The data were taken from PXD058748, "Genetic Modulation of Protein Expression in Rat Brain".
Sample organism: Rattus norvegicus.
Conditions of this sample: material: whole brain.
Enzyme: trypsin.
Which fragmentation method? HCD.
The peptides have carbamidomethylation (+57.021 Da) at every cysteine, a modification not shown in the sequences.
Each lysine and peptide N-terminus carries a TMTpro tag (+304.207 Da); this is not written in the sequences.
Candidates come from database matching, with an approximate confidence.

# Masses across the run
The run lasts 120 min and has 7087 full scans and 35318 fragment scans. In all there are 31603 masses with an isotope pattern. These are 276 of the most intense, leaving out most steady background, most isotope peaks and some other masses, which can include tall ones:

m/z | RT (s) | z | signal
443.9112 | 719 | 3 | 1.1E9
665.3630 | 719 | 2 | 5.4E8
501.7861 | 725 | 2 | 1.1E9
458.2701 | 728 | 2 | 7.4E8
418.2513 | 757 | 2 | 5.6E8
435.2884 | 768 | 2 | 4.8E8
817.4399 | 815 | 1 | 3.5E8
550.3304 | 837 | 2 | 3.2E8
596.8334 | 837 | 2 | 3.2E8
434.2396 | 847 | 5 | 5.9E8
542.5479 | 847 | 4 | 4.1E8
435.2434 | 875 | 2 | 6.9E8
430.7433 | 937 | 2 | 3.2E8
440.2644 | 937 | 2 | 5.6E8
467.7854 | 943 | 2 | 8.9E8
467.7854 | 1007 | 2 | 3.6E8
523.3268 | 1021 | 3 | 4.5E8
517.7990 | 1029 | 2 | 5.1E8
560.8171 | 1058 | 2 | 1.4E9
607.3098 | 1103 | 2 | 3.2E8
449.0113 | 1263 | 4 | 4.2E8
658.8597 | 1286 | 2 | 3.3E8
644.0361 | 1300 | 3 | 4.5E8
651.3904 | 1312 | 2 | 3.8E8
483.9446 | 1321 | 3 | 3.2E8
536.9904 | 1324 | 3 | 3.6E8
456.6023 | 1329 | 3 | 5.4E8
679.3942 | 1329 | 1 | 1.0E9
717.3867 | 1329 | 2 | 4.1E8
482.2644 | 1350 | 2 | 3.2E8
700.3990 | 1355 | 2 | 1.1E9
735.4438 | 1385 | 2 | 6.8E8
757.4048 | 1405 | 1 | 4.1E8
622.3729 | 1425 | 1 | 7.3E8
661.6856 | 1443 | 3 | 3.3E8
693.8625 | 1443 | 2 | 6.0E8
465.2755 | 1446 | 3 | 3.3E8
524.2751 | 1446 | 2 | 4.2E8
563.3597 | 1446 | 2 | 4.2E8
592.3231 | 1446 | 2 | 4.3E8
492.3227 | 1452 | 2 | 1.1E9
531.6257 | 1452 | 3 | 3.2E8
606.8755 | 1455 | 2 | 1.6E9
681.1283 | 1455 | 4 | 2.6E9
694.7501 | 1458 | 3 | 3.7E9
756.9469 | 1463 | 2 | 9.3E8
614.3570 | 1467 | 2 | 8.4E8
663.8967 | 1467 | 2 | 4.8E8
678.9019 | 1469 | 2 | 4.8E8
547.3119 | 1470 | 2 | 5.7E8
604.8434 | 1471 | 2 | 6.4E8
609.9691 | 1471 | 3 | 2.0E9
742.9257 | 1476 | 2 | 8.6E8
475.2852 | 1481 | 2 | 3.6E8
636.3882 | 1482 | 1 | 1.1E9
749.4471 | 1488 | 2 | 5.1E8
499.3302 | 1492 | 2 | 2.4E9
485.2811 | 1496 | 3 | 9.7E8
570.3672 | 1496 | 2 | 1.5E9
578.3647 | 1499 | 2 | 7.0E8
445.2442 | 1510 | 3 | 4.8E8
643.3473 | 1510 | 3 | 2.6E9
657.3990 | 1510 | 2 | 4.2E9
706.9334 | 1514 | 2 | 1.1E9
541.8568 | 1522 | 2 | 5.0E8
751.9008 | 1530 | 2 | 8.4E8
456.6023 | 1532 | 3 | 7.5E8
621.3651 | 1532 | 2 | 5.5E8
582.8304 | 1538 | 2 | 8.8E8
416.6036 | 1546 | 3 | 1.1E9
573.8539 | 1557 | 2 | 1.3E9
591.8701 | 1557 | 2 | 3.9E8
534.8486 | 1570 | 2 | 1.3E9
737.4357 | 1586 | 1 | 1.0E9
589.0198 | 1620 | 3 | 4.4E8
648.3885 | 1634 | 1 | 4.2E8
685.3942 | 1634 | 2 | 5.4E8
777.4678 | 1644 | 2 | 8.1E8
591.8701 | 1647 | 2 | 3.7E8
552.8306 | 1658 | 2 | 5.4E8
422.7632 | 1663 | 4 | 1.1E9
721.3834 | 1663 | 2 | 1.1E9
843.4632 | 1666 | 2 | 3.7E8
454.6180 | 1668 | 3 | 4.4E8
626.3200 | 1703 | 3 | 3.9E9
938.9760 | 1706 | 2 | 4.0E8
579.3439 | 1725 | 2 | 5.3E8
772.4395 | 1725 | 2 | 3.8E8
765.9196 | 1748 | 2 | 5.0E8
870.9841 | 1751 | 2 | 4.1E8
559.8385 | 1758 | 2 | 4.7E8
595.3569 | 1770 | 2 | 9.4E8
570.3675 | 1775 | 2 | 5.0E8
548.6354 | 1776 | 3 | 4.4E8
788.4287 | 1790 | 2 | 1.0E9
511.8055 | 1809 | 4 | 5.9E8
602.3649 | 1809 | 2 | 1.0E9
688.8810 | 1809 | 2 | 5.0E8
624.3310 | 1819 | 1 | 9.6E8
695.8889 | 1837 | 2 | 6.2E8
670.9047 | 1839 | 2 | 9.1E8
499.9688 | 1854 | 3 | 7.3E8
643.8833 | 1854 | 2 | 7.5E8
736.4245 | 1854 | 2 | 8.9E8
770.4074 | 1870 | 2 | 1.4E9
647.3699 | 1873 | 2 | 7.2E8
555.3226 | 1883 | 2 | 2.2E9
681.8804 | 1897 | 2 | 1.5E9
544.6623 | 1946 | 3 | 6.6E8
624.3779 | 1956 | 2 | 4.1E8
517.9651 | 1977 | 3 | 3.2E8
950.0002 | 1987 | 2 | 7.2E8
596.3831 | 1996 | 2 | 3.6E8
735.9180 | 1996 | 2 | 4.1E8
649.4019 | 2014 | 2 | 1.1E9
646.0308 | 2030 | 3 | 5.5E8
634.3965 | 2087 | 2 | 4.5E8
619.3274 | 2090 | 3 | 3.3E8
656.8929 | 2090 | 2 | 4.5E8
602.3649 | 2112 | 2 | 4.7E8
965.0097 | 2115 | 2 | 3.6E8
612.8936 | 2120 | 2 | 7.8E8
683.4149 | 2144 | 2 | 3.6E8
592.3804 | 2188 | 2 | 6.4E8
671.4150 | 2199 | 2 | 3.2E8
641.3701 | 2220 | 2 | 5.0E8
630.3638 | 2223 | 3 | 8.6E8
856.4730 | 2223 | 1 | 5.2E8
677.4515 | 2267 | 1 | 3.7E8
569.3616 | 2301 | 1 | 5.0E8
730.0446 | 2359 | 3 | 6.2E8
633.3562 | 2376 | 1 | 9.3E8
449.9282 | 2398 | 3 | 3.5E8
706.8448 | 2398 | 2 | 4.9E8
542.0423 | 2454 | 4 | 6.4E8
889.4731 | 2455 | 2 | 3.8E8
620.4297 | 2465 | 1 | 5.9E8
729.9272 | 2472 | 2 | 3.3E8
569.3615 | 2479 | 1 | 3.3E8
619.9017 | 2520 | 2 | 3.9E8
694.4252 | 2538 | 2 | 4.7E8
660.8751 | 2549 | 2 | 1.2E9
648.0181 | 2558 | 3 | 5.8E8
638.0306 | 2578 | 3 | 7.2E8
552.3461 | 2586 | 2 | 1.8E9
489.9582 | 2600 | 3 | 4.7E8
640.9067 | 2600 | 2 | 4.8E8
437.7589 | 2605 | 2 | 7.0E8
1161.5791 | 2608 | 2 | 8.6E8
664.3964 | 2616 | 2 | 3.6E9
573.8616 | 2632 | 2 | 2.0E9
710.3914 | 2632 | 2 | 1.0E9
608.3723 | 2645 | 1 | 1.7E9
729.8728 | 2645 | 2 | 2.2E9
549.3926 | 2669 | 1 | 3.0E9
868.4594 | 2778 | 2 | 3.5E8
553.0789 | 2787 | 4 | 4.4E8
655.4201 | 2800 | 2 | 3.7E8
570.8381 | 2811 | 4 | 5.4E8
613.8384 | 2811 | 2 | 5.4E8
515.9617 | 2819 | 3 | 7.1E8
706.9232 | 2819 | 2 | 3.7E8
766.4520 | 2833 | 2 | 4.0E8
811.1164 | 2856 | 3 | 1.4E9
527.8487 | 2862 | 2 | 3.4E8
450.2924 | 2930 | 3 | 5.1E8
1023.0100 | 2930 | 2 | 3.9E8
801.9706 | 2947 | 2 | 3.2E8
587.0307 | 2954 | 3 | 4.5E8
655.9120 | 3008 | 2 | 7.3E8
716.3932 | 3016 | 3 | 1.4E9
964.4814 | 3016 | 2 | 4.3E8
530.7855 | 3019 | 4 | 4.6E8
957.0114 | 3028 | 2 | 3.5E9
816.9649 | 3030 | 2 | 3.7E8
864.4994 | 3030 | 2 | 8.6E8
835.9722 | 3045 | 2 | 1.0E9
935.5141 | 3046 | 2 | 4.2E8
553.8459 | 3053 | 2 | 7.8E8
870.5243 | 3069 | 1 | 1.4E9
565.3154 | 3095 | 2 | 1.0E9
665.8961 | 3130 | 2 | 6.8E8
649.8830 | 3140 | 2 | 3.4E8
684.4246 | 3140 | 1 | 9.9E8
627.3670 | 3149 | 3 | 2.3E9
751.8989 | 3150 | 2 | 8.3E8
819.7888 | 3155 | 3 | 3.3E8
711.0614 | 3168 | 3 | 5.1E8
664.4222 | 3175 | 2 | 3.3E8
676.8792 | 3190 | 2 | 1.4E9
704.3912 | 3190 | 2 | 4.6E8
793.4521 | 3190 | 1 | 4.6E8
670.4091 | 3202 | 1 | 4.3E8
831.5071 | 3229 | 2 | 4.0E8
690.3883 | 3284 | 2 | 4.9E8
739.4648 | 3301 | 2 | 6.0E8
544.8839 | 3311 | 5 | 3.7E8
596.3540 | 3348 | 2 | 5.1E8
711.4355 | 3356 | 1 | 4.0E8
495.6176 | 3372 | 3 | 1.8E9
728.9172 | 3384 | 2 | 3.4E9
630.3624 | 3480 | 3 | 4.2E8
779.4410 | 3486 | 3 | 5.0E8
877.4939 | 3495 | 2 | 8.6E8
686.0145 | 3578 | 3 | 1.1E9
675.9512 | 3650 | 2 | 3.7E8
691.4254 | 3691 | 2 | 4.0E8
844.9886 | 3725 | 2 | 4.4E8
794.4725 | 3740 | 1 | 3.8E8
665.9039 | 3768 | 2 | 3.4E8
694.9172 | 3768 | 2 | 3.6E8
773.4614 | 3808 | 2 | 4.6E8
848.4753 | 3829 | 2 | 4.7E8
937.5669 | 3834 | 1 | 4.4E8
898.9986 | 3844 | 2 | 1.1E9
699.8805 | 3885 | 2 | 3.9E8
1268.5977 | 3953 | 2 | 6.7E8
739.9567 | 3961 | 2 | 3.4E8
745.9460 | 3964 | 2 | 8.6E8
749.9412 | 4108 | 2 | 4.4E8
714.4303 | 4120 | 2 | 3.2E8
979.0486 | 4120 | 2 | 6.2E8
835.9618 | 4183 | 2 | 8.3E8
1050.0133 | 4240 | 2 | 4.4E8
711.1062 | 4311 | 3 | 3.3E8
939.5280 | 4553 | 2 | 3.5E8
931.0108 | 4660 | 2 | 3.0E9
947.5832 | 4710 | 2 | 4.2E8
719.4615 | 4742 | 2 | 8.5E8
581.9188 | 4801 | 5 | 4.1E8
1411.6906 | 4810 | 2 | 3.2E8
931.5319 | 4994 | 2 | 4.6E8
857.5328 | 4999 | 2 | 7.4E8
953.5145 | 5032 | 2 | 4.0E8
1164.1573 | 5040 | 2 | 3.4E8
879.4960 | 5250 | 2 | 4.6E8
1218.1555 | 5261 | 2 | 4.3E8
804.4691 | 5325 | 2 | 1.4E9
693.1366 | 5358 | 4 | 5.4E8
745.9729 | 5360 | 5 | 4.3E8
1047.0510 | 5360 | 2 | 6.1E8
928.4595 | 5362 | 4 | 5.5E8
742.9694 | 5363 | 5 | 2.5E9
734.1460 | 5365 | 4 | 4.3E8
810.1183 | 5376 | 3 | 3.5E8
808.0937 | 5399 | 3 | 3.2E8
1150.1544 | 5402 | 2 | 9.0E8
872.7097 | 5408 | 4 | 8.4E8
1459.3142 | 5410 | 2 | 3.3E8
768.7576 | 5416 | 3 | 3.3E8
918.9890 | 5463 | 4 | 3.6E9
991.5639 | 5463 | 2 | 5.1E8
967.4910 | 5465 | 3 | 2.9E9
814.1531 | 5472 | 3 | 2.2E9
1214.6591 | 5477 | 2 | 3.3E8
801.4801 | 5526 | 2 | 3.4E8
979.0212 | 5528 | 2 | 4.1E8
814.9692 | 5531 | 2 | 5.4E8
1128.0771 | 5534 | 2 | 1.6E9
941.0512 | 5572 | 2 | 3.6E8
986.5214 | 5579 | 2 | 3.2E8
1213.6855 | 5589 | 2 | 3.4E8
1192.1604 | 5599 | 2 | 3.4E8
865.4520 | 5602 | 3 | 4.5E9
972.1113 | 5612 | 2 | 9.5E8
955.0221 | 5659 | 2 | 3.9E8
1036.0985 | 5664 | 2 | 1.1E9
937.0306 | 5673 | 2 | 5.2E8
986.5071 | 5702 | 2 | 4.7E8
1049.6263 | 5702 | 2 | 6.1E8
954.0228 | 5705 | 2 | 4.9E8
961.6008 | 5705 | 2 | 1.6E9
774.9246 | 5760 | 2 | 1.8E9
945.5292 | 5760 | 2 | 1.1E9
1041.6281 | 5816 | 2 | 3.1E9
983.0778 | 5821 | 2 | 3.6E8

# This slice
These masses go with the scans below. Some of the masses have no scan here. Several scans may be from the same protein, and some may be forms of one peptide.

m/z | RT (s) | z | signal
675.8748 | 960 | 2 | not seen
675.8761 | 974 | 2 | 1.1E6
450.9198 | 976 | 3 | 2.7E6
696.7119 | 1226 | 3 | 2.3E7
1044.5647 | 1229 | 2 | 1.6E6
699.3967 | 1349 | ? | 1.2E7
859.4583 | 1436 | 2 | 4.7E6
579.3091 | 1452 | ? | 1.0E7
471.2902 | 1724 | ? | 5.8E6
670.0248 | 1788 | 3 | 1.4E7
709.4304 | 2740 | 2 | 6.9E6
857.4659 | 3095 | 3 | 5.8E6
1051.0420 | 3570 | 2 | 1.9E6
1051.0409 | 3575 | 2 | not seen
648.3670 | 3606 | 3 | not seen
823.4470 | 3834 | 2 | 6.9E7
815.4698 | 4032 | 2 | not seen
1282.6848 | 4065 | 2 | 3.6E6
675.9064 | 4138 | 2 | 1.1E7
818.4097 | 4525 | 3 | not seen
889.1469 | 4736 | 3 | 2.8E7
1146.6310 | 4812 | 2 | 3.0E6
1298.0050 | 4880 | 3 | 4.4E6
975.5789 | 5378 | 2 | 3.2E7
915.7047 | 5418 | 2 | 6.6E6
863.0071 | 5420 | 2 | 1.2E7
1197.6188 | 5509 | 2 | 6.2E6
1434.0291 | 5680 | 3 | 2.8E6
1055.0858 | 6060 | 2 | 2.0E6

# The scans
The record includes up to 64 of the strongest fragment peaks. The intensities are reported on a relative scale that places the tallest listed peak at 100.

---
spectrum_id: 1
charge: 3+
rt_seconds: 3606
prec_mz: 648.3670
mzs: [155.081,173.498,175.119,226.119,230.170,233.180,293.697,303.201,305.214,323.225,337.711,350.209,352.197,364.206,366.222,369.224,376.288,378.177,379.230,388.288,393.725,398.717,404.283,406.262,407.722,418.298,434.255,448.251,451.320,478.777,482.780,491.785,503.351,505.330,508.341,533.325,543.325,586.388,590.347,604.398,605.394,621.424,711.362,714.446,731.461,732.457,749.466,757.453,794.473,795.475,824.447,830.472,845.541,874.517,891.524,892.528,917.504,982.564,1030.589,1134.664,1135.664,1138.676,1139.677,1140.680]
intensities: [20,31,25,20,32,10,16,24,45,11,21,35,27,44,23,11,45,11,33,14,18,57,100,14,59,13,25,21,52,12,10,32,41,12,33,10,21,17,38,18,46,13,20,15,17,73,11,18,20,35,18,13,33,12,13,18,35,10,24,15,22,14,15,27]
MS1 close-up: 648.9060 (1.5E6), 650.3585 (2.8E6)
Sequence: EVGHSVLSSSLPASLR [0.99]
Fragment annotation: 407.722 (b5 2+) | 398.717 (b5-H2O 2+) | 305.214 (cleaved tag) | 364.206 (b4 2+) | 590.347 (b3) | 917.504 (y9) | 175.119 (y1) | 434.255 (b1) | 1030.589 (y10) | 543.325 (y5) | 448.251 (b6-H2O 2+) | 406.262 (a1) | 830.472 (y8) | 505.330 (a2) | 533.325 (b2)

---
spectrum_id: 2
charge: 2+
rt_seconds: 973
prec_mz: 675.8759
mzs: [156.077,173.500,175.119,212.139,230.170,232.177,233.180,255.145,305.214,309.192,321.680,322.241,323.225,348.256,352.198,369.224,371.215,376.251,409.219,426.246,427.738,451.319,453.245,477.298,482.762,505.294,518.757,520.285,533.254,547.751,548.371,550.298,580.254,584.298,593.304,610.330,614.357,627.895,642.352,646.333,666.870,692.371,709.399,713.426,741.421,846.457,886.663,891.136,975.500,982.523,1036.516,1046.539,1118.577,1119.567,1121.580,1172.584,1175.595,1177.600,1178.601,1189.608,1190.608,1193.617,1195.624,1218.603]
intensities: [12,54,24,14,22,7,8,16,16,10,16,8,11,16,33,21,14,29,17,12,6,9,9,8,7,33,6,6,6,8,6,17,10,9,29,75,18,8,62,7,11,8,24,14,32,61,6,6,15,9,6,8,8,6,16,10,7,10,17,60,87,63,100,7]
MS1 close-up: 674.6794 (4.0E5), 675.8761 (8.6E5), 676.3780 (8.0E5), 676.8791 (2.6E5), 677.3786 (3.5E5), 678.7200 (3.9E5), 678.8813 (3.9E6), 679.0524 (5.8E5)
Sequence: AEHVPSGPPR [0.99]
Fragment annotation: 610.330 (y6) | 642.352 (b3) | 846.457 (y8) | 505.294 (b2) | 352.198 (y3-NH3) | 741.421 (b4) | 593.304 (y6-NH3) | 376.251 (b1) | 175.119 (y1) | 709.399 (y7) | 369.224 (y3) | 614.357 (a3) | 409.219 (y4-NH3) | 305.214 (cleaved tag) | 255.145 (y2-NH3) | 348.256 (a1) | 975.500 (y9) | 713.426 (a4) | 426.246 (y4) | 666.870 (p-H2O 2+) | 982.523 (b7) | 692.371 (y7-NH3) | 477.298 (a2) | 482.762 (b7-H2O 2+)

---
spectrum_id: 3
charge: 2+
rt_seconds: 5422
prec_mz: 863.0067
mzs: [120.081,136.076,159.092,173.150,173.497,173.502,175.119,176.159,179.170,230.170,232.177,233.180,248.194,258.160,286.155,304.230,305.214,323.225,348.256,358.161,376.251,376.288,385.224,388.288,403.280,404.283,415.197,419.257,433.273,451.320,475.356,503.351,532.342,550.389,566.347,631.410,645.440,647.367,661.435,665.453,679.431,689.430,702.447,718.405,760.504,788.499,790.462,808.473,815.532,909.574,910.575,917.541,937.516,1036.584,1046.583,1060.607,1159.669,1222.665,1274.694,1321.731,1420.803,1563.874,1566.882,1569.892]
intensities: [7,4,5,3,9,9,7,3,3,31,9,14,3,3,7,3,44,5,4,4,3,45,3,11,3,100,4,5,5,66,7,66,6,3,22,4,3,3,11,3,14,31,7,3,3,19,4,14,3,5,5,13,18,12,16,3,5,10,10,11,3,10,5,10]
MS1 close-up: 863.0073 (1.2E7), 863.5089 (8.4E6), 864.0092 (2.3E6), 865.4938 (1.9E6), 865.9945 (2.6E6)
Sequence: VVWVEELDK [0.50] / VVWVEEIDK [0.50]
I/L variants: identical fragment masses.
Fragment annotation under the best match: 404.283 (b1) | 503.351 (b2) | 451.320 (y1) | 376.288 (a1) | 305.214 (cleaved tag) | 689.430 (b3) | 566.347 (y2) | 788.499 (b4) | 937.516 (y5) | 1046.583 (b6) | 808.473 (y4) | 679.431 (y3) | 917.541 (b5) | 1036.584 (y6) | 1321.731 (y8) | 661.435 (a3) | 1274.694 (b8) | 1222.665 (y7) | 475.356 (a2) | 286.155 (internal-VW) | 1159.669 (b7) | 159.092 (imm W) | 358.161 (internal-VEE) | 790.462 (y4-H2O) | 415.197 (internal-WVE) | 258.160 (internal-VW-CO) | 760.504 (a4) | 385.224 (internal-VWV)

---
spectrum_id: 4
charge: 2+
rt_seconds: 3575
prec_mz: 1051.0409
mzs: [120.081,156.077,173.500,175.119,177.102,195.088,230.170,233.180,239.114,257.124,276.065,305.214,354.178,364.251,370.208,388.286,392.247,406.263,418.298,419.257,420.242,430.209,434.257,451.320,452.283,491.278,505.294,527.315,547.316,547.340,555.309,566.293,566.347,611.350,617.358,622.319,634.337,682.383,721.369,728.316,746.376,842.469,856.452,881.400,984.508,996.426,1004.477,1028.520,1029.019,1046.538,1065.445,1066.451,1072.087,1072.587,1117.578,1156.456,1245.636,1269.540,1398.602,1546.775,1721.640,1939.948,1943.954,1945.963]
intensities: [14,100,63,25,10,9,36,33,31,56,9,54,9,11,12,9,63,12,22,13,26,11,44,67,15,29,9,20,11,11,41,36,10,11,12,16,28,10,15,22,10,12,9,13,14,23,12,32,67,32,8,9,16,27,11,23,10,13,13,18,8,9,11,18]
Sequence: SYPGFQAPQGLQYQGR [0.90]
Fragment annotation: 392.247 (b1) | 305.214 (cleaved tag) | 555.309 (b2) | 1046.538 (y9) | 175.119 (y1) | 527.315 (a2) | 1546.775 (y14) | 984.508 (b6) | 120.081 (imm F) | 1117.578 (y10) | 364.251 (a1) | 1245.636 (y11) | 856.452 (b5)

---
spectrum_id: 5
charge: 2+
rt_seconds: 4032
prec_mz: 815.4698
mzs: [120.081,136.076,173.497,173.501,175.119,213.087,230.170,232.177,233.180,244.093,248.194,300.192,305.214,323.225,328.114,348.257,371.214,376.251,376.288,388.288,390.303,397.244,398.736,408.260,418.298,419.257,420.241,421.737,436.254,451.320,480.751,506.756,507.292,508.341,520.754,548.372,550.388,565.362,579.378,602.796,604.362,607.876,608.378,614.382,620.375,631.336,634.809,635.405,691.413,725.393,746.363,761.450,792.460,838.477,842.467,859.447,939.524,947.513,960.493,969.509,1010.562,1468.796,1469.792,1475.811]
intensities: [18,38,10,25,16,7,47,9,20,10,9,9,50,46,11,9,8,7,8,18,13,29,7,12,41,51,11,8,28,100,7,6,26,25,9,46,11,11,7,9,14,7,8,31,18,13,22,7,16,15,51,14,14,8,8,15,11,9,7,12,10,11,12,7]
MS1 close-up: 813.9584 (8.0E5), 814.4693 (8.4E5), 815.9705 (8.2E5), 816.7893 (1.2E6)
Sequence: MALATLCGGK [0.99]
Fragment annotation: 451.320 (y1) | 305.214 (cleaved tag) | 436.254 (b1) | 507.292 (b2) | 508.341 (y2) | 620.375 (b3) | 691.413 (b4) | 725.393 (y4) | 792.460 (b5) | 408.260 (a1) | 565.362 (y3) | 939.524 (y6) | 1010.562 (y7) | 838.477 (y5)

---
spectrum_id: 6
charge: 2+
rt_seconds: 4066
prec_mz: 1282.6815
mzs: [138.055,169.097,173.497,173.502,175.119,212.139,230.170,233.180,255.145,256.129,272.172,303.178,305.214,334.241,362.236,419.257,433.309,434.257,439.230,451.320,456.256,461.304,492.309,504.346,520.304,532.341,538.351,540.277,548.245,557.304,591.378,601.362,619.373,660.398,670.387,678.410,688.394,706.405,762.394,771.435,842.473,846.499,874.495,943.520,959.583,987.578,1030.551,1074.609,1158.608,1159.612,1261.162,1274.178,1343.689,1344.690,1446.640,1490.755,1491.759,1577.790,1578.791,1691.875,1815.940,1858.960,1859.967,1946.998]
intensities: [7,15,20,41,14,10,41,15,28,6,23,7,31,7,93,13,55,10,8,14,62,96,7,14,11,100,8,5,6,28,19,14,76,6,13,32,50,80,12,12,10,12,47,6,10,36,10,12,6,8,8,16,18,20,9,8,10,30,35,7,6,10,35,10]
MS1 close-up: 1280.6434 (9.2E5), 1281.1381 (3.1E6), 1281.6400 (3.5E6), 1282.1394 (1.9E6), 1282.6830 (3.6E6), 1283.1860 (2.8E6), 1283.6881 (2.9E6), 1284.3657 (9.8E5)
Sequence: GVASSPAISFGQQSTATLTPSPR [0.99]
Fragment annotation: 532.341 (b3) | 461.304 (b2) | 362.236 (b1) | 706.405 (b5) | 619.373 (b4) | 456.256 (y4) | 433.309 (a2) | 688.394 (b5-H2O) | 874.495 (b7) | 987.578 (b8) | 1578.791 (y15 M+1) | 678.410 (a5) | 305.214 (cleaved tag) | 1577.790 (y15) | 557.304 (y5) | 255.145 (y2-NH3) | 272.172 (y2) | 1344.690 (y13 M+1) | 591.378 (a4) | 1343.689 (y13) | 1274.178 (p-NH3 2+) | 169.097 (internal-PA) | 504.346 (a3) | 601.362 (b4-H2O) | 175.119 (y1) | 670.387 (y6) | 1074.609 (b9) | 846.499 (a7) | 771.435 (y7) | 1030.551 (y10) | 1491.759 (y14 M+1) | 959.583 (a8) | 1858.960 (y18) | 842.473 (y8) | 1490.755 (y14) | 439.230 (y4-NH3) | 1159.612 (y11 M+1) | 334.241 (a1) | 943.520 (y9) | 1158.608 (y11) | 256.129 (internal-SPA) | 540.277 (y5-NH3)

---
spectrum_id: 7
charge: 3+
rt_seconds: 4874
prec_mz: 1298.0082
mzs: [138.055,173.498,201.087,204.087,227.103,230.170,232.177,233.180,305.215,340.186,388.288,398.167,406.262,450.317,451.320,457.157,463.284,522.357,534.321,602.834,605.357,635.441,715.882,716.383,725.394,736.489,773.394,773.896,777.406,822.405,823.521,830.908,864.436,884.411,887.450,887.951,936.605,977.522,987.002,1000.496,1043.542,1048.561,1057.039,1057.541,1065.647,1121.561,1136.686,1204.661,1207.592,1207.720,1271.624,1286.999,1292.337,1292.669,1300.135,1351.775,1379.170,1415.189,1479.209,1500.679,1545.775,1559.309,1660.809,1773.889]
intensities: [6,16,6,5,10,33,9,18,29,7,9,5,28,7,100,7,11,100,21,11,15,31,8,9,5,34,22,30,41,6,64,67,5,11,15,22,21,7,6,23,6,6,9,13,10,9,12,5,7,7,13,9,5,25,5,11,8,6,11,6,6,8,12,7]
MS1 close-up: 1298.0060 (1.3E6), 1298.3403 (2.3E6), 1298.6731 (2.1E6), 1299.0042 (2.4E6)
Sequence: TGAAGDSLARPEDDLPEIENGQGSAAEISTIAK [0.99]
Fragment annotation: 522.357 (y2) | 451.320 (y1) | 830.908 (b14 2+) | 823.521 (y5) | 777.406 (b6) | 736.489 (y4) | 635.441 (y3) | 773.896 (b13 2+ M+1) | 305.215 (cleaved tag) | 406.262 (b1) | 1000.496 (b17 2+) | 887.951 (b15 2+ M+1) | 773.394 (b13 2+) | 534.321 (b3) | 936.605 (y6) | 605.357 (b4) | 887.450 (b15 2+) | 1057.541 (b18 2+ M+1) | 1660.809 (b14) | 1136.686 (y8) | 463.284 (b2) | 602.834 (b10 2+) | 1351.775 (y11) | 227.103 (internal-PE) | 1065.647 (y7) | 1121.561 (b19 2+) | 1057.039 (b18 2+) | 716.383 (b12 2+ M+1) | 715.882 (b12 2+) | 457.157 (internal-PEDD) | 1773.889 (b15) | 1207.720 (y9) | 340.186 (internal-LPE) | 977.522 (b8) | 201.087 (internal-AE) | 1545.775 (b13) | 1048.561 (b9) | 1204.661 (b10) | 864.436 (b7) | 1292.337 (p-NH3 3+)

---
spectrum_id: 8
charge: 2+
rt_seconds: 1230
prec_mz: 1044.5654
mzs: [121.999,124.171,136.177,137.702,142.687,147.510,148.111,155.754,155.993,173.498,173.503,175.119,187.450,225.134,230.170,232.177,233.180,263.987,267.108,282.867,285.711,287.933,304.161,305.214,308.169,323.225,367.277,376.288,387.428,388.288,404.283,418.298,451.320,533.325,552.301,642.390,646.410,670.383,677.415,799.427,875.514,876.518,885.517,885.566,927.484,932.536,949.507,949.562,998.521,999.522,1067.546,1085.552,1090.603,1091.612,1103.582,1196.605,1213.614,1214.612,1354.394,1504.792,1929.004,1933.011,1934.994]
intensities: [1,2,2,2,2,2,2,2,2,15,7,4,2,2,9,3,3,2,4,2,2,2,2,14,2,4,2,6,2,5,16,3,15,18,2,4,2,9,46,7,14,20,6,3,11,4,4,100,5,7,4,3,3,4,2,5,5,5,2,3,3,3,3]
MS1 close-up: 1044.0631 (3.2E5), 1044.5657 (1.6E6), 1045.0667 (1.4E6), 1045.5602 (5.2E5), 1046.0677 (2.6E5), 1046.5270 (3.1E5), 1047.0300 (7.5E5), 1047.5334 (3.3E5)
Sequence: VEHEQASQPTPEK [0.99]
Fragment annotation: 677.415 (y3) | 533.325 (b2) | 404.283 (b1) | 451.320 (y1) | 305.214 (cleaved tag) | 875.514 (y5) | 927.484 (b5) | 670.383 (b3) | 799.427 (b4) | 376.288 (a1) | 998.521 (b6) | 1214.612 (b8 M+1) | 1213.614 (b8) | 642.390 (a3) | 1067.546 (b7-H2O) | 1091.612 (y7 M+1) | 1090.603 (y7) | 1085.552 (b7)

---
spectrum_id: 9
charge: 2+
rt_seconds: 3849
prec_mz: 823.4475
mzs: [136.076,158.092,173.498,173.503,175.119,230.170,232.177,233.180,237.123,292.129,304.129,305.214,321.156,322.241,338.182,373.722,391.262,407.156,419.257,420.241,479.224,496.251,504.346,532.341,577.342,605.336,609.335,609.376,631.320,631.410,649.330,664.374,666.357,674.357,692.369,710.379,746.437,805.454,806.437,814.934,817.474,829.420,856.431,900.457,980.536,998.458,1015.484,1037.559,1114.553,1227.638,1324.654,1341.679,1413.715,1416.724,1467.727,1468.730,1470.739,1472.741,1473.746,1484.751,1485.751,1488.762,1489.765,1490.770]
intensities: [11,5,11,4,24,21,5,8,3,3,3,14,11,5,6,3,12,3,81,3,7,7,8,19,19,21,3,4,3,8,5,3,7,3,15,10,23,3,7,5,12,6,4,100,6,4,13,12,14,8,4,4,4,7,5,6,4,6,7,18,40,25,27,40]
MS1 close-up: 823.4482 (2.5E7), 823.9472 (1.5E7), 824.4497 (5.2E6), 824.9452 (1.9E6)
Sequence: GLGVDAHAHAHTR [0.40] / GGLVDAHAHAHTR [0.40] / another sequence or form [0.20]
The peaks leave doubt about the order of one residue pair.
Fragment annotation under the best match: 900.457 (y8) | 175.119 (y1) | 746.437 (b5) | 532.341 (b3) | 305.214 (cleaved tag) | 1114.553 (y10) | 1015.484 (y9) | 817.474 (b6) | 504.346 (a3) | 631.410 (b4) | 829.420 (y7) | 158.092 (y1-NH3) | 814.934 (p-NH3 2+) | 998.458 (y9-NH3)

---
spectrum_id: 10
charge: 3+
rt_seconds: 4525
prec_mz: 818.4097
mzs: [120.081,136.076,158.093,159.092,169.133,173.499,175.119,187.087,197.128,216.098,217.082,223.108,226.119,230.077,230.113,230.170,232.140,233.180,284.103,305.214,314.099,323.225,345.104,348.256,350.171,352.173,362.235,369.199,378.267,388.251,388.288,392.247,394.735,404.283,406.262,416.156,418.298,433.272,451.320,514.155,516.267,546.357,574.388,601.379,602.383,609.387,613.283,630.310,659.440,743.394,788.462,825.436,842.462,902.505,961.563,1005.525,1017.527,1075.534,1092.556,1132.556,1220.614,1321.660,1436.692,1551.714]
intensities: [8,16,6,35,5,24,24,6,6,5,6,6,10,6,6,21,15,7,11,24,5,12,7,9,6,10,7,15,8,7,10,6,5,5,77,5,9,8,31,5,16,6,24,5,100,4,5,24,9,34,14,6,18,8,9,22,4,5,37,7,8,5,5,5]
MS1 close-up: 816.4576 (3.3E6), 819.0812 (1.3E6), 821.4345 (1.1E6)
Sequence: TPVWNDDTQSYVLNFHGR [0.99]
Fragment annotation: 602.383 (b3) | 406.262 (b1) | 1092.556 (y9) | 159.092 (imm W) | 743.394 (y6) | 574.388 (a3) | 305.214 (cleaved tag) | 630.310 (y5) | 175.119 (y1) | 1005.525 (y8) | 842.462 (y7) | 516.267 (y4) | 136.076 (imm Y) | 369.199 (y3) | 232.140 (y2) | 788.462 (b4) | 352.173 (y3-NH3) | 1220.614 (y10) | 378.267 (a1) | 902.505 (b5) | 120.081 (imm F) | 1132.556 (b7) | 345.104 (internal-NDD) | 158.093 (y1-NH3) | 197.128 (internal-PV) | 230.077 (internal-ND) | 350.171 (internal-SYV) | 825.436 (y7-NH3) | 217.082 (internal-DT) | 230.113 (internal-TQ) | 1321.660 (y11) | 216.098 (internal-QS) | 416.156 (internal-WND) | 613.283 (y5-NH3) | 1436.692 (y12) | 1075.534 (y9-NH3) | 1551.714 (y13) | 169.133 (internal-PV-CO) | 1017.527 (b6)

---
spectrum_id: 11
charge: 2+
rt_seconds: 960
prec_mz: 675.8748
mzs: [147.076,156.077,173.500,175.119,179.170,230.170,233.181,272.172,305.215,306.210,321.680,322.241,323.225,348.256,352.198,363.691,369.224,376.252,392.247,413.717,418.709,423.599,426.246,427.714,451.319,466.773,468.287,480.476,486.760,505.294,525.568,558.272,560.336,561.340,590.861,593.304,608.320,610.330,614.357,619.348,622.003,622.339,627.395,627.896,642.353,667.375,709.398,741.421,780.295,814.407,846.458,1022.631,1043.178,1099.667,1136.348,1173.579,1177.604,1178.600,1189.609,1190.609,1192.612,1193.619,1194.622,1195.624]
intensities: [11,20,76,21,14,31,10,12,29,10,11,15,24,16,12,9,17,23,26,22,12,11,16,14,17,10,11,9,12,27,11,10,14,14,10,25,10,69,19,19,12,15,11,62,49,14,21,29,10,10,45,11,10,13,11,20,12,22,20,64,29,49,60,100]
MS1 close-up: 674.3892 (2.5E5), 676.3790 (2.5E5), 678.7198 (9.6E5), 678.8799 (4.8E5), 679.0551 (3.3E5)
The same precursor as scan 2 and at about the same time. Shared peaks include scan 2's b3, b4, y1, y3, y4, y6, y7 and y8.
Sequence: AEHVPSGPPR [0.99]
Fragment annotation: 610.330 (y6) | 642.353 (b3) | 846.458 (y8) | 741.421 (b4) | 305.215 (cleaved tag) | 505.294 (b2) | 593.304 (y6-NH3) | 376.252 (b1) | 709.398 (y7) | 175.119 (y1) | 614.357 (a3) | 369.224 (y3) | 426.246 (y4) | 348.256 (a1) | 352.198 (y3-NH3) | 272.172 (y2)

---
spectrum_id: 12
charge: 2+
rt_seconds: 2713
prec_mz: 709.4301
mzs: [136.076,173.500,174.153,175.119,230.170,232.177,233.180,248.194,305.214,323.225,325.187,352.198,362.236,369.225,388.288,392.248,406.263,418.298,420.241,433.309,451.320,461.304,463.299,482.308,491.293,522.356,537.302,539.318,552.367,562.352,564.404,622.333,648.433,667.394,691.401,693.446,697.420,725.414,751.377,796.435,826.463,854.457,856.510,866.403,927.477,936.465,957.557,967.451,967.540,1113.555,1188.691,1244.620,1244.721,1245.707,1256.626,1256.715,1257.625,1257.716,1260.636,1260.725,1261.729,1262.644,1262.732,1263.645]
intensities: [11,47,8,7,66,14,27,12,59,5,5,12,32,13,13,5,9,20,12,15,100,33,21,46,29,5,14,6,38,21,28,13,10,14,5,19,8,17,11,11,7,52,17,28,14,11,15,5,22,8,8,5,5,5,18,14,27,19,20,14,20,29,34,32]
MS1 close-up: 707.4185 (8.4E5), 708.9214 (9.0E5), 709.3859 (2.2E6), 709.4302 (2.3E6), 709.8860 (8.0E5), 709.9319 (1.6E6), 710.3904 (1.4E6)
Sequence: GVTYEIK [0.99]
Fragment annotation: 451.320 (y1) | 305.214 (cleaved tag) | 854.457 (b5) | 461.304 (b2) | 362.236 (b1) | 564.404 (y2) | 967.540 (b6) | 562.352 (b3) | 693.446 (y3) | 725.414 (b4) | 856.510 (y4) | 433.309 (a2) | 957.557 (y5) | 420.241 (y4-NH3 2+) | 136.076 (imm Y) | 697.420 (a4) | 826.463 (a5)

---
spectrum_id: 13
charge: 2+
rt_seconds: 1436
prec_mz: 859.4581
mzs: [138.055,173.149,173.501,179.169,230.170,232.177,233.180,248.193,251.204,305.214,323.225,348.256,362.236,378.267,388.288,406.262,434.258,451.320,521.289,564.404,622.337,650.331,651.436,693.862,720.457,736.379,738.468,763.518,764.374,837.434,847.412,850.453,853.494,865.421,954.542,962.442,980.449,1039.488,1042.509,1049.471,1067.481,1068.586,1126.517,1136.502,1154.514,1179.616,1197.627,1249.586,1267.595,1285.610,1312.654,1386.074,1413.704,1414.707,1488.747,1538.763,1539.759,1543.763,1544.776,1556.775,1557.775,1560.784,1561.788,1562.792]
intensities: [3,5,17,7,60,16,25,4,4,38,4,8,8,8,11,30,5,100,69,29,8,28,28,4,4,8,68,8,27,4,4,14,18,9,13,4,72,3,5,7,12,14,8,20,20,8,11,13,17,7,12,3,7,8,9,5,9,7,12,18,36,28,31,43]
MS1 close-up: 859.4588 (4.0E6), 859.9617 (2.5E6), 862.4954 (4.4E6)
Sequence: TDENTDSSLK [0.99]
Fragment annotation: 451.320 (y1) | 980.449 (b6) | 521.289 (b2) | 738.468 (y4) | 305.214 (cleaved tag) | 406.262 (b1) | 564.404 (y2) | 651.436 (y3) | 650.331 (b3) | 764.374 (b4) | 1136.502 (b8-H2O) | 1154.514 (b8) | 853.494 (y5) | 1267.595 (b9) | 850.453 (p-H2O 2+) | 1068.586 (y7) | 954.542 (y6) | 1249.586 (b9-H2O) | 1312.654 (y9) | 1067.481 (b7) | 1197.627 (y8) | 865.421 (b5) | 1126.517 (a8) | 378.267 (a1) | 736.379 (a4) | 1179.616 (y8-H2O) | 622.337 (a3) | 1049.471 (b7-H2O) | 847.412 (b5-H2O) | 720.457 (y4-H2O) | 962.442 (b6-H2O) | 1039.488 (a7)

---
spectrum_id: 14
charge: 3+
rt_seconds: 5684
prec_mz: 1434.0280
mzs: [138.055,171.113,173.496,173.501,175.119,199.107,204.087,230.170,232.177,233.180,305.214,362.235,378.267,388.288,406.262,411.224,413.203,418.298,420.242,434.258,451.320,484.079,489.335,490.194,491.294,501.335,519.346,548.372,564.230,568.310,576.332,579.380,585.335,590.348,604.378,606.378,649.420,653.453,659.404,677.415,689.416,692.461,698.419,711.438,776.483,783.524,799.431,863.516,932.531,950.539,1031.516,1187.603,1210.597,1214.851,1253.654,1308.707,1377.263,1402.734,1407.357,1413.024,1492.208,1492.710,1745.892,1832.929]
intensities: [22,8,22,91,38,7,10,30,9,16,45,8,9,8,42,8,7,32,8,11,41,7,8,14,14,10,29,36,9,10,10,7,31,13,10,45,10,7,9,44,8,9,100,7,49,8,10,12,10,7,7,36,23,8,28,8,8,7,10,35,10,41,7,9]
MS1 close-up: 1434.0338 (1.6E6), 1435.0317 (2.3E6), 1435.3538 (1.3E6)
Sequence: TLSAVSSSTDPTSYDGFGPFM[Oxidation]PGFETIPYNDLPALER [0.90]
Fragment annotation: 698.419 (y6) | 776.483 (b5) | 305.214 (cleaved tag) | 606.378 (b3) | 677.415 (b4) | 406.262 (b1) | 175.119 (y1) | 1187.603 (y10) | 585.335 (y5) | 519.346 (b2) | 1253.654 (b10) | 490.194 (internal-PYND) | 863.516 (b6) | 501.335 (b2-H2O) | 932.531 (b7-H2O) | 568.310 (y5-NH3) | 649.420 (a4) | 564.230 (internal-PTSYD) | 659.404 (b4-H2O) | 378.267 (a1) | 411.224 (internal-PALE) | 171.113 (internal-AV) | 199.107 (internal-PT) | 950.539 (b7)

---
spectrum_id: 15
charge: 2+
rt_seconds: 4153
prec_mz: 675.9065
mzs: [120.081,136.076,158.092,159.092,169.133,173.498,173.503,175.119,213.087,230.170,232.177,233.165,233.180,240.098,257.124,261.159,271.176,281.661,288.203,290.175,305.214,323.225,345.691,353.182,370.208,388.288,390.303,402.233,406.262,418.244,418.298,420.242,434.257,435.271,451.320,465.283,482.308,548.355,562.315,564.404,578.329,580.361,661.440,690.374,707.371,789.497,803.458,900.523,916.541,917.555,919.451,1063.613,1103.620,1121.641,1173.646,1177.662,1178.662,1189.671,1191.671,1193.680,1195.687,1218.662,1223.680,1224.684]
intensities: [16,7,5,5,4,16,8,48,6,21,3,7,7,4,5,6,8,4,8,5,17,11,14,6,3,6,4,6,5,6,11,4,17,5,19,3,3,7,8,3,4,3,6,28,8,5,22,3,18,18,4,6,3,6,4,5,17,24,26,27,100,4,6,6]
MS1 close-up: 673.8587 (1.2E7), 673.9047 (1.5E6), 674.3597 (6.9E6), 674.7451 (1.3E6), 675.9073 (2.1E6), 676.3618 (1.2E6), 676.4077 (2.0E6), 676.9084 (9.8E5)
Sequence: EQQLLFIR [0.99]
Fragment annotation: 175.119 (y1) | 690.374 (b3) | 803.458 (b4) | 917.555 (y7) | 916.541 (b5) | 305.214 (cleaved tag) | 434.257 (b1) | 120.081 (imm F) | 562.315 (b2) | 271.176 (y2-NH3) | 288.203 (y2) | 548.355 (y4) | 1063.613 (b6) | 661.440 (y5) | 418.244 (y3-NH3) | 406.262 (a1) | 435.271 (y3) | 158.092 (y1-NH3) | 789.497 (y6) | 370.208 (internal-QQL) | 900.523 (y7-NH3)

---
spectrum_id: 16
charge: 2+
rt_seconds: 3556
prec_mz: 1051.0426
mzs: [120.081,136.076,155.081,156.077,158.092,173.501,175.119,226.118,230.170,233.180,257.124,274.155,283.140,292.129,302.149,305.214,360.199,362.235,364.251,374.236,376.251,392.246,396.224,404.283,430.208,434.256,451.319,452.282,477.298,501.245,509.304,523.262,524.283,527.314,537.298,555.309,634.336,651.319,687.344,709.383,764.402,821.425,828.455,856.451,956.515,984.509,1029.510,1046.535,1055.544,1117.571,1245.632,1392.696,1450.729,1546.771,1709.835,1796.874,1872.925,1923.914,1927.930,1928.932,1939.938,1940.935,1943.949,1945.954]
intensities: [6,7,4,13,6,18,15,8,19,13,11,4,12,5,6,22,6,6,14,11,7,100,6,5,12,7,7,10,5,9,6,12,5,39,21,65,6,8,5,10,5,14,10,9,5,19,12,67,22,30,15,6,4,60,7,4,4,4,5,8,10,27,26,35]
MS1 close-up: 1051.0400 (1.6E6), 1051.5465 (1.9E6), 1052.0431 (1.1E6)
Same precursor as scan 4 and at about the same time. The peaks in common include scan 4's b2, b5, b6, y1, y9, y10, y11 and y14.
Sequence: SYPGFQAPQGLQYQGR [0.99]
Fragment annotation: 392.246 (b1) | 1046.535 (y9) | 555.309 (b2) | 1546.771 (y14) | 527.314 (a2) | 1117.571 (y10) | 1055.544 (b7) | 305.214 (cleaved tag) | 537.298 (b2-H2O) | 984.509 (b6) | 1245.632 (y11) | 175.119 (y1) | 364.251 (a1) | 821.425 (y7) | 430.208 (internal-PGFQ) | 1029.510 (y9-NH3) | 523.262 (y4) | 283.140 (internal-PQG) | 828.455 (a5) | 709.383 (b4) | 501.245 (internal-PGFQA) | 856.451 (b5) | 651.319 (y5) | 226.118 (internal-PQ) | 136.076 (imm Y) | 1709.835 (y15) | 302.149 (internal-PGF) | 396.224 (internal-PQGL) | 1392.696 (y12) | 158.092 (y1-NH3) | 360.199 (y3) | 120.081 (imm F) | 764.402 (y6) | 524.283 (internal-PQGLQ) | 956.515 (a6) | 687.344 (internal-PQGLQY) | 292.129 (internal-QY) | 155.081 (internal-PG)

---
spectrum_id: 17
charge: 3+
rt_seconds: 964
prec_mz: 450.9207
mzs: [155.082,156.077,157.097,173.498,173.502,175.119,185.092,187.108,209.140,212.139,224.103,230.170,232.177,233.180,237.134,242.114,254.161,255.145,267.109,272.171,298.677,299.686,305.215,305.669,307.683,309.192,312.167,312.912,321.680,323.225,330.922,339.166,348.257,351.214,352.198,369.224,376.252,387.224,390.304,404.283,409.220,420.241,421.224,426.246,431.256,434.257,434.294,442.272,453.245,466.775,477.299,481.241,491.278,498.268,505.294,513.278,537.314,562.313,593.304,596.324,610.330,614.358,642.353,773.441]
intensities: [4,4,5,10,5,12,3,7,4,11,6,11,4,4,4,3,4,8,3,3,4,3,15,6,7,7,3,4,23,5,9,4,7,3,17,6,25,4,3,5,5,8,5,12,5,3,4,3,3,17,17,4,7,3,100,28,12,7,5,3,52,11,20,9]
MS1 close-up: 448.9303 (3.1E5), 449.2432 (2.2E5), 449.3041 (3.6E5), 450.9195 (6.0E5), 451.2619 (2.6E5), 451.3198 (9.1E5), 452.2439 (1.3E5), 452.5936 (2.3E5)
The same neutral mass as scan 2, in a different charge state and at about the same time. Recurring here: that scan's b1, b2, b3, y1, y3, y4 and y6.
Sequence: AEHVPSGPPR [0.99]
Fragment annotation: 505.294 (b2) | 610.330 (y6) | 513.278 (y5) | 376.252 (b1) | 321.680 (b3 2+) | 642.353 (b3) | 352.198 (y3-NH3) | 477.299 (a2) | 305.215 (cleaved tag) | 175.119 (y1) | 426.246 (y4) | 614.358 (a3) | 255.145 (y2-NH3) | 348.257 (a1) | 369.224 (y3) | 305.669 (y6 2+) | 224.103 (internal-PSG-H2O) | 157.097 (internal-PS-CO) | 593.304 (y6-NH3) | 409.220 (y4-NH3) | 237.134 (internal-HV) | 339.166 (internal-PSGP) | 254.161 (y2-H2O) | 155.082 (internal-GP) | 209.140 (internal-HV-CO) | 272.171 (y2) | 185.092 (internal-PS) | 242.114 (internal-PSG) | 351.214 (y3-H2O) | 267.109 (internal-EH)

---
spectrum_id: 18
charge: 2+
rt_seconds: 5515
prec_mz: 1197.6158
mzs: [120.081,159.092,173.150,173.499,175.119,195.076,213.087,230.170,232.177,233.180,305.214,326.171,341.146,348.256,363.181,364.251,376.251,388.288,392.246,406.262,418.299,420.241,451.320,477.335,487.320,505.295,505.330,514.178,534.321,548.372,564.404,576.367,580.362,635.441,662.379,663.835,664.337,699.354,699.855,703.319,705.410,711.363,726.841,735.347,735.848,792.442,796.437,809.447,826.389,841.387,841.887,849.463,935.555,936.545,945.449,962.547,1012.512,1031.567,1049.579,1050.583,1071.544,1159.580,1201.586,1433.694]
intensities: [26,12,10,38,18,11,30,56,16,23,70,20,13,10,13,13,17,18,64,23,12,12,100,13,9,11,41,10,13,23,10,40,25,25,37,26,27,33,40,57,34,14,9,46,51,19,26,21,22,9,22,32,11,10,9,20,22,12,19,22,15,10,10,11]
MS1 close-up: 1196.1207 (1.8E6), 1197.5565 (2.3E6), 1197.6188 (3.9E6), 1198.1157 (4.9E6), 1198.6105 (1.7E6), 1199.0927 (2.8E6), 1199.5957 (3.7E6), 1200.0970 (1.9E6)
Sequence: SLAESGLSWFSESEEK [0.99]
Fragment annotation: 451.320 (y1) | 305.214 (cleaved tag) | 392.246 (b1) | 505.330 (b2) | 576.367 (b3) | 705.410 (b4) | 849.463 (b6) | 120.081 (imm F) | 796.437 (y4) | 580.362 (y2) | 548.372 (a3) | 1050.583 (b8 M+1) | 1012.512 (y6) | 962.547 (b7) | 792.442 (b5) | 1049.579 (b8) | 477.335 (a2) | 364.251 (a1) | 159.092 (imm W) | 1031.567 (b8-H2O) | 1159.580 (y7) | 487.320 (b2-H2O) | 945.449 (y14 2+)

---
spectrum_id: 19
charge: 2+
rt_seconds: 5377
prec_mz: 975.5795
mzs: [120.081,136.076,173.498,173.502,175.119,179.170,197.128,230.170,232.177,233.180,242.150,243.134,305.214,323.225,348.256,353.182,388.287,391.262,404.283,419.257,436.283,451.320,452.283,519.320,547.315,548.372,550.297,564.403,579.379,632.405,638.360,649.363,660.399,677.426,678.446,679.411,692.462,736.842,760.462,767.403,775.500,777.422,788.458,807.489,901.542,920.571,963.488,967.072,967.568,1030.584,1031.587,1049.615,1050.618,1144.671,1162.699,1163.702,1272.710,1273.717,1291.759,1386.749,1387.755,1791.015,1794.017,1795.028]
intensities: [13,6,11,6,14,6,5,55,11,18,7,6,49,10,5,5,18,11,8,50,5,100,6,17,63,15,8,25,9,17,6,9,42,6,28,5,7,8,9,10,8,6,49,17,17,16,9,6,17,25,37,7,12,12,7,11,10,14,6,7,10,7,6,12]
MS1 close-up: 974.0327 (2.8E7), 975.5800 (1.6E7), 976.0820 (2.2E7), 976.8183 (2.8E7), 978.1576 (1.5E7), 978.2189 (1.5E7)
Sequence: NQLQLELENLK [0.99]
Fragment annotation: 451.320 (y1) | 547.315 (b2) | 419.257 (b1) | 788.458 (b4) | 305.214 (cleaved tag) | 660.399 (b3) | 678.446 (y3) | 564.403 (y2) | 1030.584 (b6) | 901.542 (b5) | 519.320 (a2) | 632.405 (a3) | 807.489 (y4) | 920.571 (y5) | 1273.717 (b8 M+1) | 391.262 (a1) | 1387.755 (b9 M+1) | 1272.710 (b8) | 760.462 (a4) | 242.150 (internal-QL) | 1162.699 (y7) | 1386.749 (b9) | 1049.615 (y6) | 967.072 (p-NH3 2+) | 243.134 (internal-LE)

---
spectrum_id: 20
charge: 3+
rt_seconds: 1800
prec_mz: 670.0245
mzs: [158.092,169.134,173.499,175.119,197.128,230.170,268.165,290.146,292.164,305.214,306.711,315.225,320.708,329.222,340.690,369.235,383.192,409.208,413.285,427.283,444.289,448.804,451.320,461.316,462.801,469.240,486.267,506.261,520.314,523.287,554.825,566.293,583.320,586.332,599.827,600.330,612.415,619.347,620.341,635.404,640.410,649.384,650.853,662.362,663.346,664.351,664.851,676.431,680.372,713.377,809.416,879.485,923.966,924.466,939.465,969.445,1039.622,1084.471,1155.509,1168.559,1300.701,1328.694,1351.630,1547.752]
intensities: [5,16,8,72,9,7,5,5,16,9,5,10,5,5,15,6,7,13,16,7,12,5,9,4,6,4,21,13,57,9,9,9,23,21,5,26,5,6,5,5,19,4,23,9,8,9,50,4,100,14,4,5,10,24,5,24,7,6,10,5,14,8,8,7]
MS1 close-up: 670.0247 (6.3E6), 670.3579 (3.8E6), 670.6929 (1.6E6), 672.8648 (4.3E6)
Sequence: RPVPVADCEPPPVDR [0.99]
Fragment annotation: 680.372 (y6) | 175.119 (y1) | 520.314 (b7 2+) | 664.851 (b9 2+) | 600.330 (b8 2+) | 969.445 (y8) | 583.320 (y5) | 486.267 (y4) | 640.410 (b3-NH3) | 169.134 (internal-PV-CO) | 292.164 (y5 2+) | 340.690 (y6 2+) | 713.377 (b10 2+) | 1300.701 (a9) | 409.208 (internal-PPVD) | 506.261 (internal-PPPVD) | 1155.509 (y10) | 664.351 (p-NH3 3+) | 566.293 (y5-NH3) | 197.128 (internal-PV) | 305.214 (cleaved tag) | 662.362 (y6-H2O) | 1351.630 (y12) | 663.346 (y6-NH3) | 1328.694 (b9) | 383.192 (internal-PVAD) | 1039.622 (b7) | 427.283 (b5 2+) | 1547.752 (y14) | 1084.471 (y9) | 462.801 (b6 2+) | 369.235 (b4-NH3 2+) | 290.146 (y2) | 320.708 (b3-NH3 2+) | 268.165 (internal-PVA) | 158.092 (y1-NH3) | 329.222 (b3 2+) | 461.316 (b1) | 809.416 (y7) | 469.240 (y4-NH3)

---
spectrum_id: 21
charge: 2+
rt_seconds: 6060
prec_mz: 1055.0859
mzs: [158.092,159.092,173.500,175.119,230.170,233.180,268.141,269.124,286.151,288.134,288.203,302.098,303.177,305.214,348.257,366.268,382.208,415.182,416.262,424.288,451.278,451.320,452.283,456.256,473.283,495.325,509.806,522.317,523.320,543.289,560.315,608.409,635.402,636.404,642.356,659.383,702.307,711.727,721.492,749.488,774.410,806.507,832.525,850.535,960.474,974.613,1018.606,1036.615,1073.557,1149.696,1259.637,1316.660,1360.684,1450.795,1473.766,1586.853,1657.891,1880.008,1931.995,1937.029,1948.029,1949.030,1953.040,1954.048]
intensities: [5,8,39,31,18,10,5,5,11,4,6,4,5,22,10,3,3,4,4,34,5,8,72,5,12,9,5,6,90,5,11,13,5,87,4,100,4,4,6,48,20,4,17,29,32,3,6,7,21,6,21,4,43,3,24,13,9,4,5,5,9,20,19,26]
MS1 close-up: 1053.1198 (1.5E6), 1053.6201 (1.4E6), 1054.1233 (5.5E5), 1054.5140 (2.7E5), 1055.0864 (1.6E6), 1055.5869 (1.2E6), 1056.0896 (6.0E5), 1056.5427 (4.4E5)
Sequence: FALITWIGEDVSGLQR [0.99]
Fragment annotation: 659.383 (y6) | 523.320 (b2) | 636.404 (b3) | 452.283 (b1) | 749.488 (b4) | 1360.684 (y12) | 424.288 (a1) | 960.474 (y9) | 175.119 (y1) | 850.535 (b5) | 1473.766 (y13) | 305.214 (cleaved tag) | 1073.557 (y10) | 1259.637 (y11) | 774.410 (y7) | 832.525 (b5-H2O) | 608.409 (a3) | 1586.853 (y14) | 473.283 (y4) | 560.315 (y5) | 286.151 (y2-NH3) | 495.325 (a2) | 1657.891 (y15) | 159.092 (imm W) | 1036.615 (b6) | 1149.696 (b7) | 721.492 (a4) | 1018.606 (b6-H2O) | 456.256 (y4-NH3) | 303.177 (y2) | 543.289 (y5-NH3) | 158.092 (y1-NH3) | 416.262 (y3) | 415.182 (internal-IGED) | 642.356 (y6-NH3) | 302.098 (internal-GED) | 288.134 (internal-TW) | 1450.795 (b10)

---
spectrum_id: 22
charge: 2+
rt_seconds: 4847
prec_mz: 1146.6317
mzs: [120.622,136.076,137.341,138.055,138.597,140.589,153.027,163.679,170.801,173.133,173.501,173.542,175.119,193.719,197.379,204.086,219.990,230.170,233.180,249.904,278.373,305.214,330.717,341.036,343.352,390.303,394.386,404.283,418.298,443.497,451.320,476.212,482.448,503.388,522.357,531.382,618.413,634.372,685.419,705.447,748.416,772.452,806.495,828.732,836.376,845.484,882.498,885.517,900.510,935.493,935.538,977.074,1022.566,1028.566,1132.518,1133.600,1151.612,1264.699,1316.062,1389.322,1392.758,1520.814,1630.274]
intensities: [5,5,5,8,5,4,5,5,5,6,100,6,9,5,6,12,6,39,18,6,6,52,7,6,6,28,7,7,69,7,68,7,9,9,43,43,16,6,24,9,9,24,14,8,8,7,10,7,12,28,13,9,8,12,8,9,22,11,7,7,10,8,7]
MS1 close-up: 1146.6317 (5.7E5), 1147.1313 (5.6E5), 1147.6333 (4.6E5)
Sequence: LISSTESELQQSYAK [0.99]
Fragment annotation: 418.298 (b1) | 451.320 (y1) | 305.214 (cleaved tag) | 531.382 (b2) | 522.357 (y2) | 390.303 (a1) | 772.452 (y4) | 685.419 (y3) | 1151.612 (b8) | 618.413 (b3) | 806.495 (b5) | 935.538 (b6) | 1028.566 (y6) | 900.510 (y5) | 1264.699 (b9) | 1392.758 (b10) | 882.498 (y5-H2O) | 705.447 (b4) | 503.388 (a2) | 1133.600 (b8-H2O) | 1520.814 (b11) | 1022.566 (b7) | 136.076 (imm Y)

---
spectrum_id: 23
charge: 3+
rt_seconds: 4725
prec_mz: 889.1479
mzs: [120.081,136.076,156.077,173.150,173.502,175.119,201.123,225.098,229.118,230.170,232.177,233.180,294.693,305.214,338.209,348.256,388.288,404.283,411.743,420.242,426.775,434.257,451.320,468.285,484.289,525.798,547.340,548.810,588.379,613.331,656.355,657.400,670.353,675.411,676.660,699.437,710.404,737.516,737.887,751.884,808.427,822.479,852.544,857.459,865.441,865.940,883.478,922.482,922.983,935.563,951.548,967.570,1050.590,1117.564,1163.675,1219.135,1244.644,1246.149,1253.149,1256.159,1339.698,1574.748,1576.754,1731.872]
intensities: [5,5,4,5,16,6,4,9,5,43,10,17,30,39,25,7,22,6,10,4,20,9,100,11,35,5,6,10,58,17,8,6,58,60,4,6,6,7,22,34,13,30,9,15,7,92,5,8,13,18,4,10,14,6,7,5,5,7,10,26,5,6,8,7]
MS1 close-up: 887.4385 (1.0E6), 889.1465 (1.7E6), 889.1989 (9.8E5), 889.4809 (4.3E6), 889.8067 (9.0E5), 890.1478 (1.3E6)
Sequence: KDDEENYLDLFSHK [0.99]
Fragment annotation: 451.320 (y1) | 865.940 (b9 2+) | 675.411 (y3) | 588.379 (y2) | 670.353 (b6 2+) | 305.214 (cleaved tag) | 484.289 (b3 2+) | 751.884 (b7 2+) | 822.479 (y4) | 294.693 (y2 2+) | 338.209 (y3 2+) | 426.775 (b2 2+) | 935.563 (y5) | 613.331 (b5 2+) | 1050.590 (y6) | 922.983 (b10 2+ M+1) | 808.427 (b8 2+) | 468.285 (y5 2+) | 967.570 (b3) | 411.743 (y4 2+) | 548.810 (b4 2+) | 852.544 (b2) | 225.098 (internal-SH) | 922.482 (b10 2+) | 1163.675 (y7) | 737.516 (b1) | 657.400 (y3-H2O) | 525.798 (y6 2+) | 229.118 (internal-LD) | 136.076 (imm Y) | 883.478 (p-NH3 3+) | 1339.698 (b6) | 120.081 (imm F) | 201.123 (internal-LD-CO)

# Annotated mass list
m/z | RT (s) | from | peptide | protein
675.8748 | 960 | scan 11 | AEHVPSGPPR | Prrc2c
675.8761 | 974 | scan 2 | AEHVPSGPPR | Prrc2c
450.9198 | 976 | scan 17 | AEHVPSGPPR | Prrc2c
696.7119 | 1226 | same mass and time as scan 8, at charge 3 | VEHEQASQPTPEK | Dtna
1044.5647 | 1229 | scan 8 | VEHEQASQPTPEK | Dtna
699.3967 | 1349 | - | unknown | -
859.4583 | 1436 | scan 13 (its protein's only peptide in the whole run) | TDENTDSSLK | Rusc1 (rests on one peptide)
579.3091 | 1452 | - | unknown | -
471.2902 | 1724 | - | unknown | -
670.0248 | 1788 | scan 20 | RPVPVADCEPPPVDR | Gab1
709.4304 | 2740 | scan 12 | GVTYEIK | Robo2
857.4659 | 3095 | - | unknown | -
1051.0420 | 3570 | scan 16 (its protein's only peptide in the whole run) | SYPGFQAPQGLQYQGR | Chgb (rests on one peptide)
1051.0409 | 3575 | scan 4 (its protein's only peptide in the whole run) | SYPGFQAPQGLQYQGR | Chgb (rests on one peptide)
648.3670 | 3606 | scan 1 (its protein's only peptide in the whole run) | EVGHSVLSSSLPASLR | Mtmr3 (rests on one peptide)
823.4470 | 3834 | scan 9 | GLGVDAHAHAHTR (only a guess) | Elfn2, if the peptide is right
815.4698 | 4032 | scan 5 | MALATLCGGK | Dtna
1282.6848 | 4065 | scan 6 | GVASSPAISFGQQSTATLTPSPR | Robo2
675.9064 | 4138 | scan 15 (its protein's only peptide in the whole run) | EQQLLFIR | Chkb (rests on one peptide)
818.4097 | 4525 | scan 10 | TPVWNDDTQSYVLNFHGR | Tub
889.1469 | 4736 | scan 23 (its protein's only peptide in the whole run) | KDDEENYLDLFSHK | Khdrbs1 (rests on one peptide)
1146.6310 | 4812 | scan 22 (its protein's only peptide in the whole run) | LISSTESELQQSYAK | Zzef1 (rests on one peptide)
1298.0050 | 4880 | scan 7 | TGAAGDSLARPEDDLPEIENGQGSAAEISTIAK | Elfn2
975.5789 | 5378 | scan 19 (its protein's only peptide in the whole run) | NQLQLELENLK | Fam184a (rests on one peptide)
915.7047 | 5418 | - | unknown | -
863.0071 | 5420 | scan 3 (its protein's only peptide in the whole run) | VVWVEELDK (I or L uncertain) | Ddx3y (rests on one peptide)
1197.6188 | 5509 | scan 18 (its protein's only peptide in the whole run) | SLAESGLSWFSESEEK | Nav1 (rests on one peptide)
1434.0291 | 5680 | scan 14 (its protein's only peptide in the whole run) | TLSAVSSSTDPTSYDGFGPFM[Oxidation]PGFETIPYNDLPALER | Oat (rests on one peptide)
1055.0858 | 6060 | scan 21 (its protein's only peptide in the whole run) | FALITWIGEDVSGLQR | Cotl1 (rests on one peptide)

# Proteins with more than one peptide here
- Scans 5 and 8: 2 peptides of Dystrobrevin, alpha (Dtna, A0A8I6AQU5). These scans cover residues 134-143 and 492-504 of its 780 residues.
- Scans 6 and 12: 2 peptides of Roundabout guidance receptor 2 (Robo2, A0ABK0LCL0). These scans cover residues 705-711 and 1162-1184 of its 1554 residues.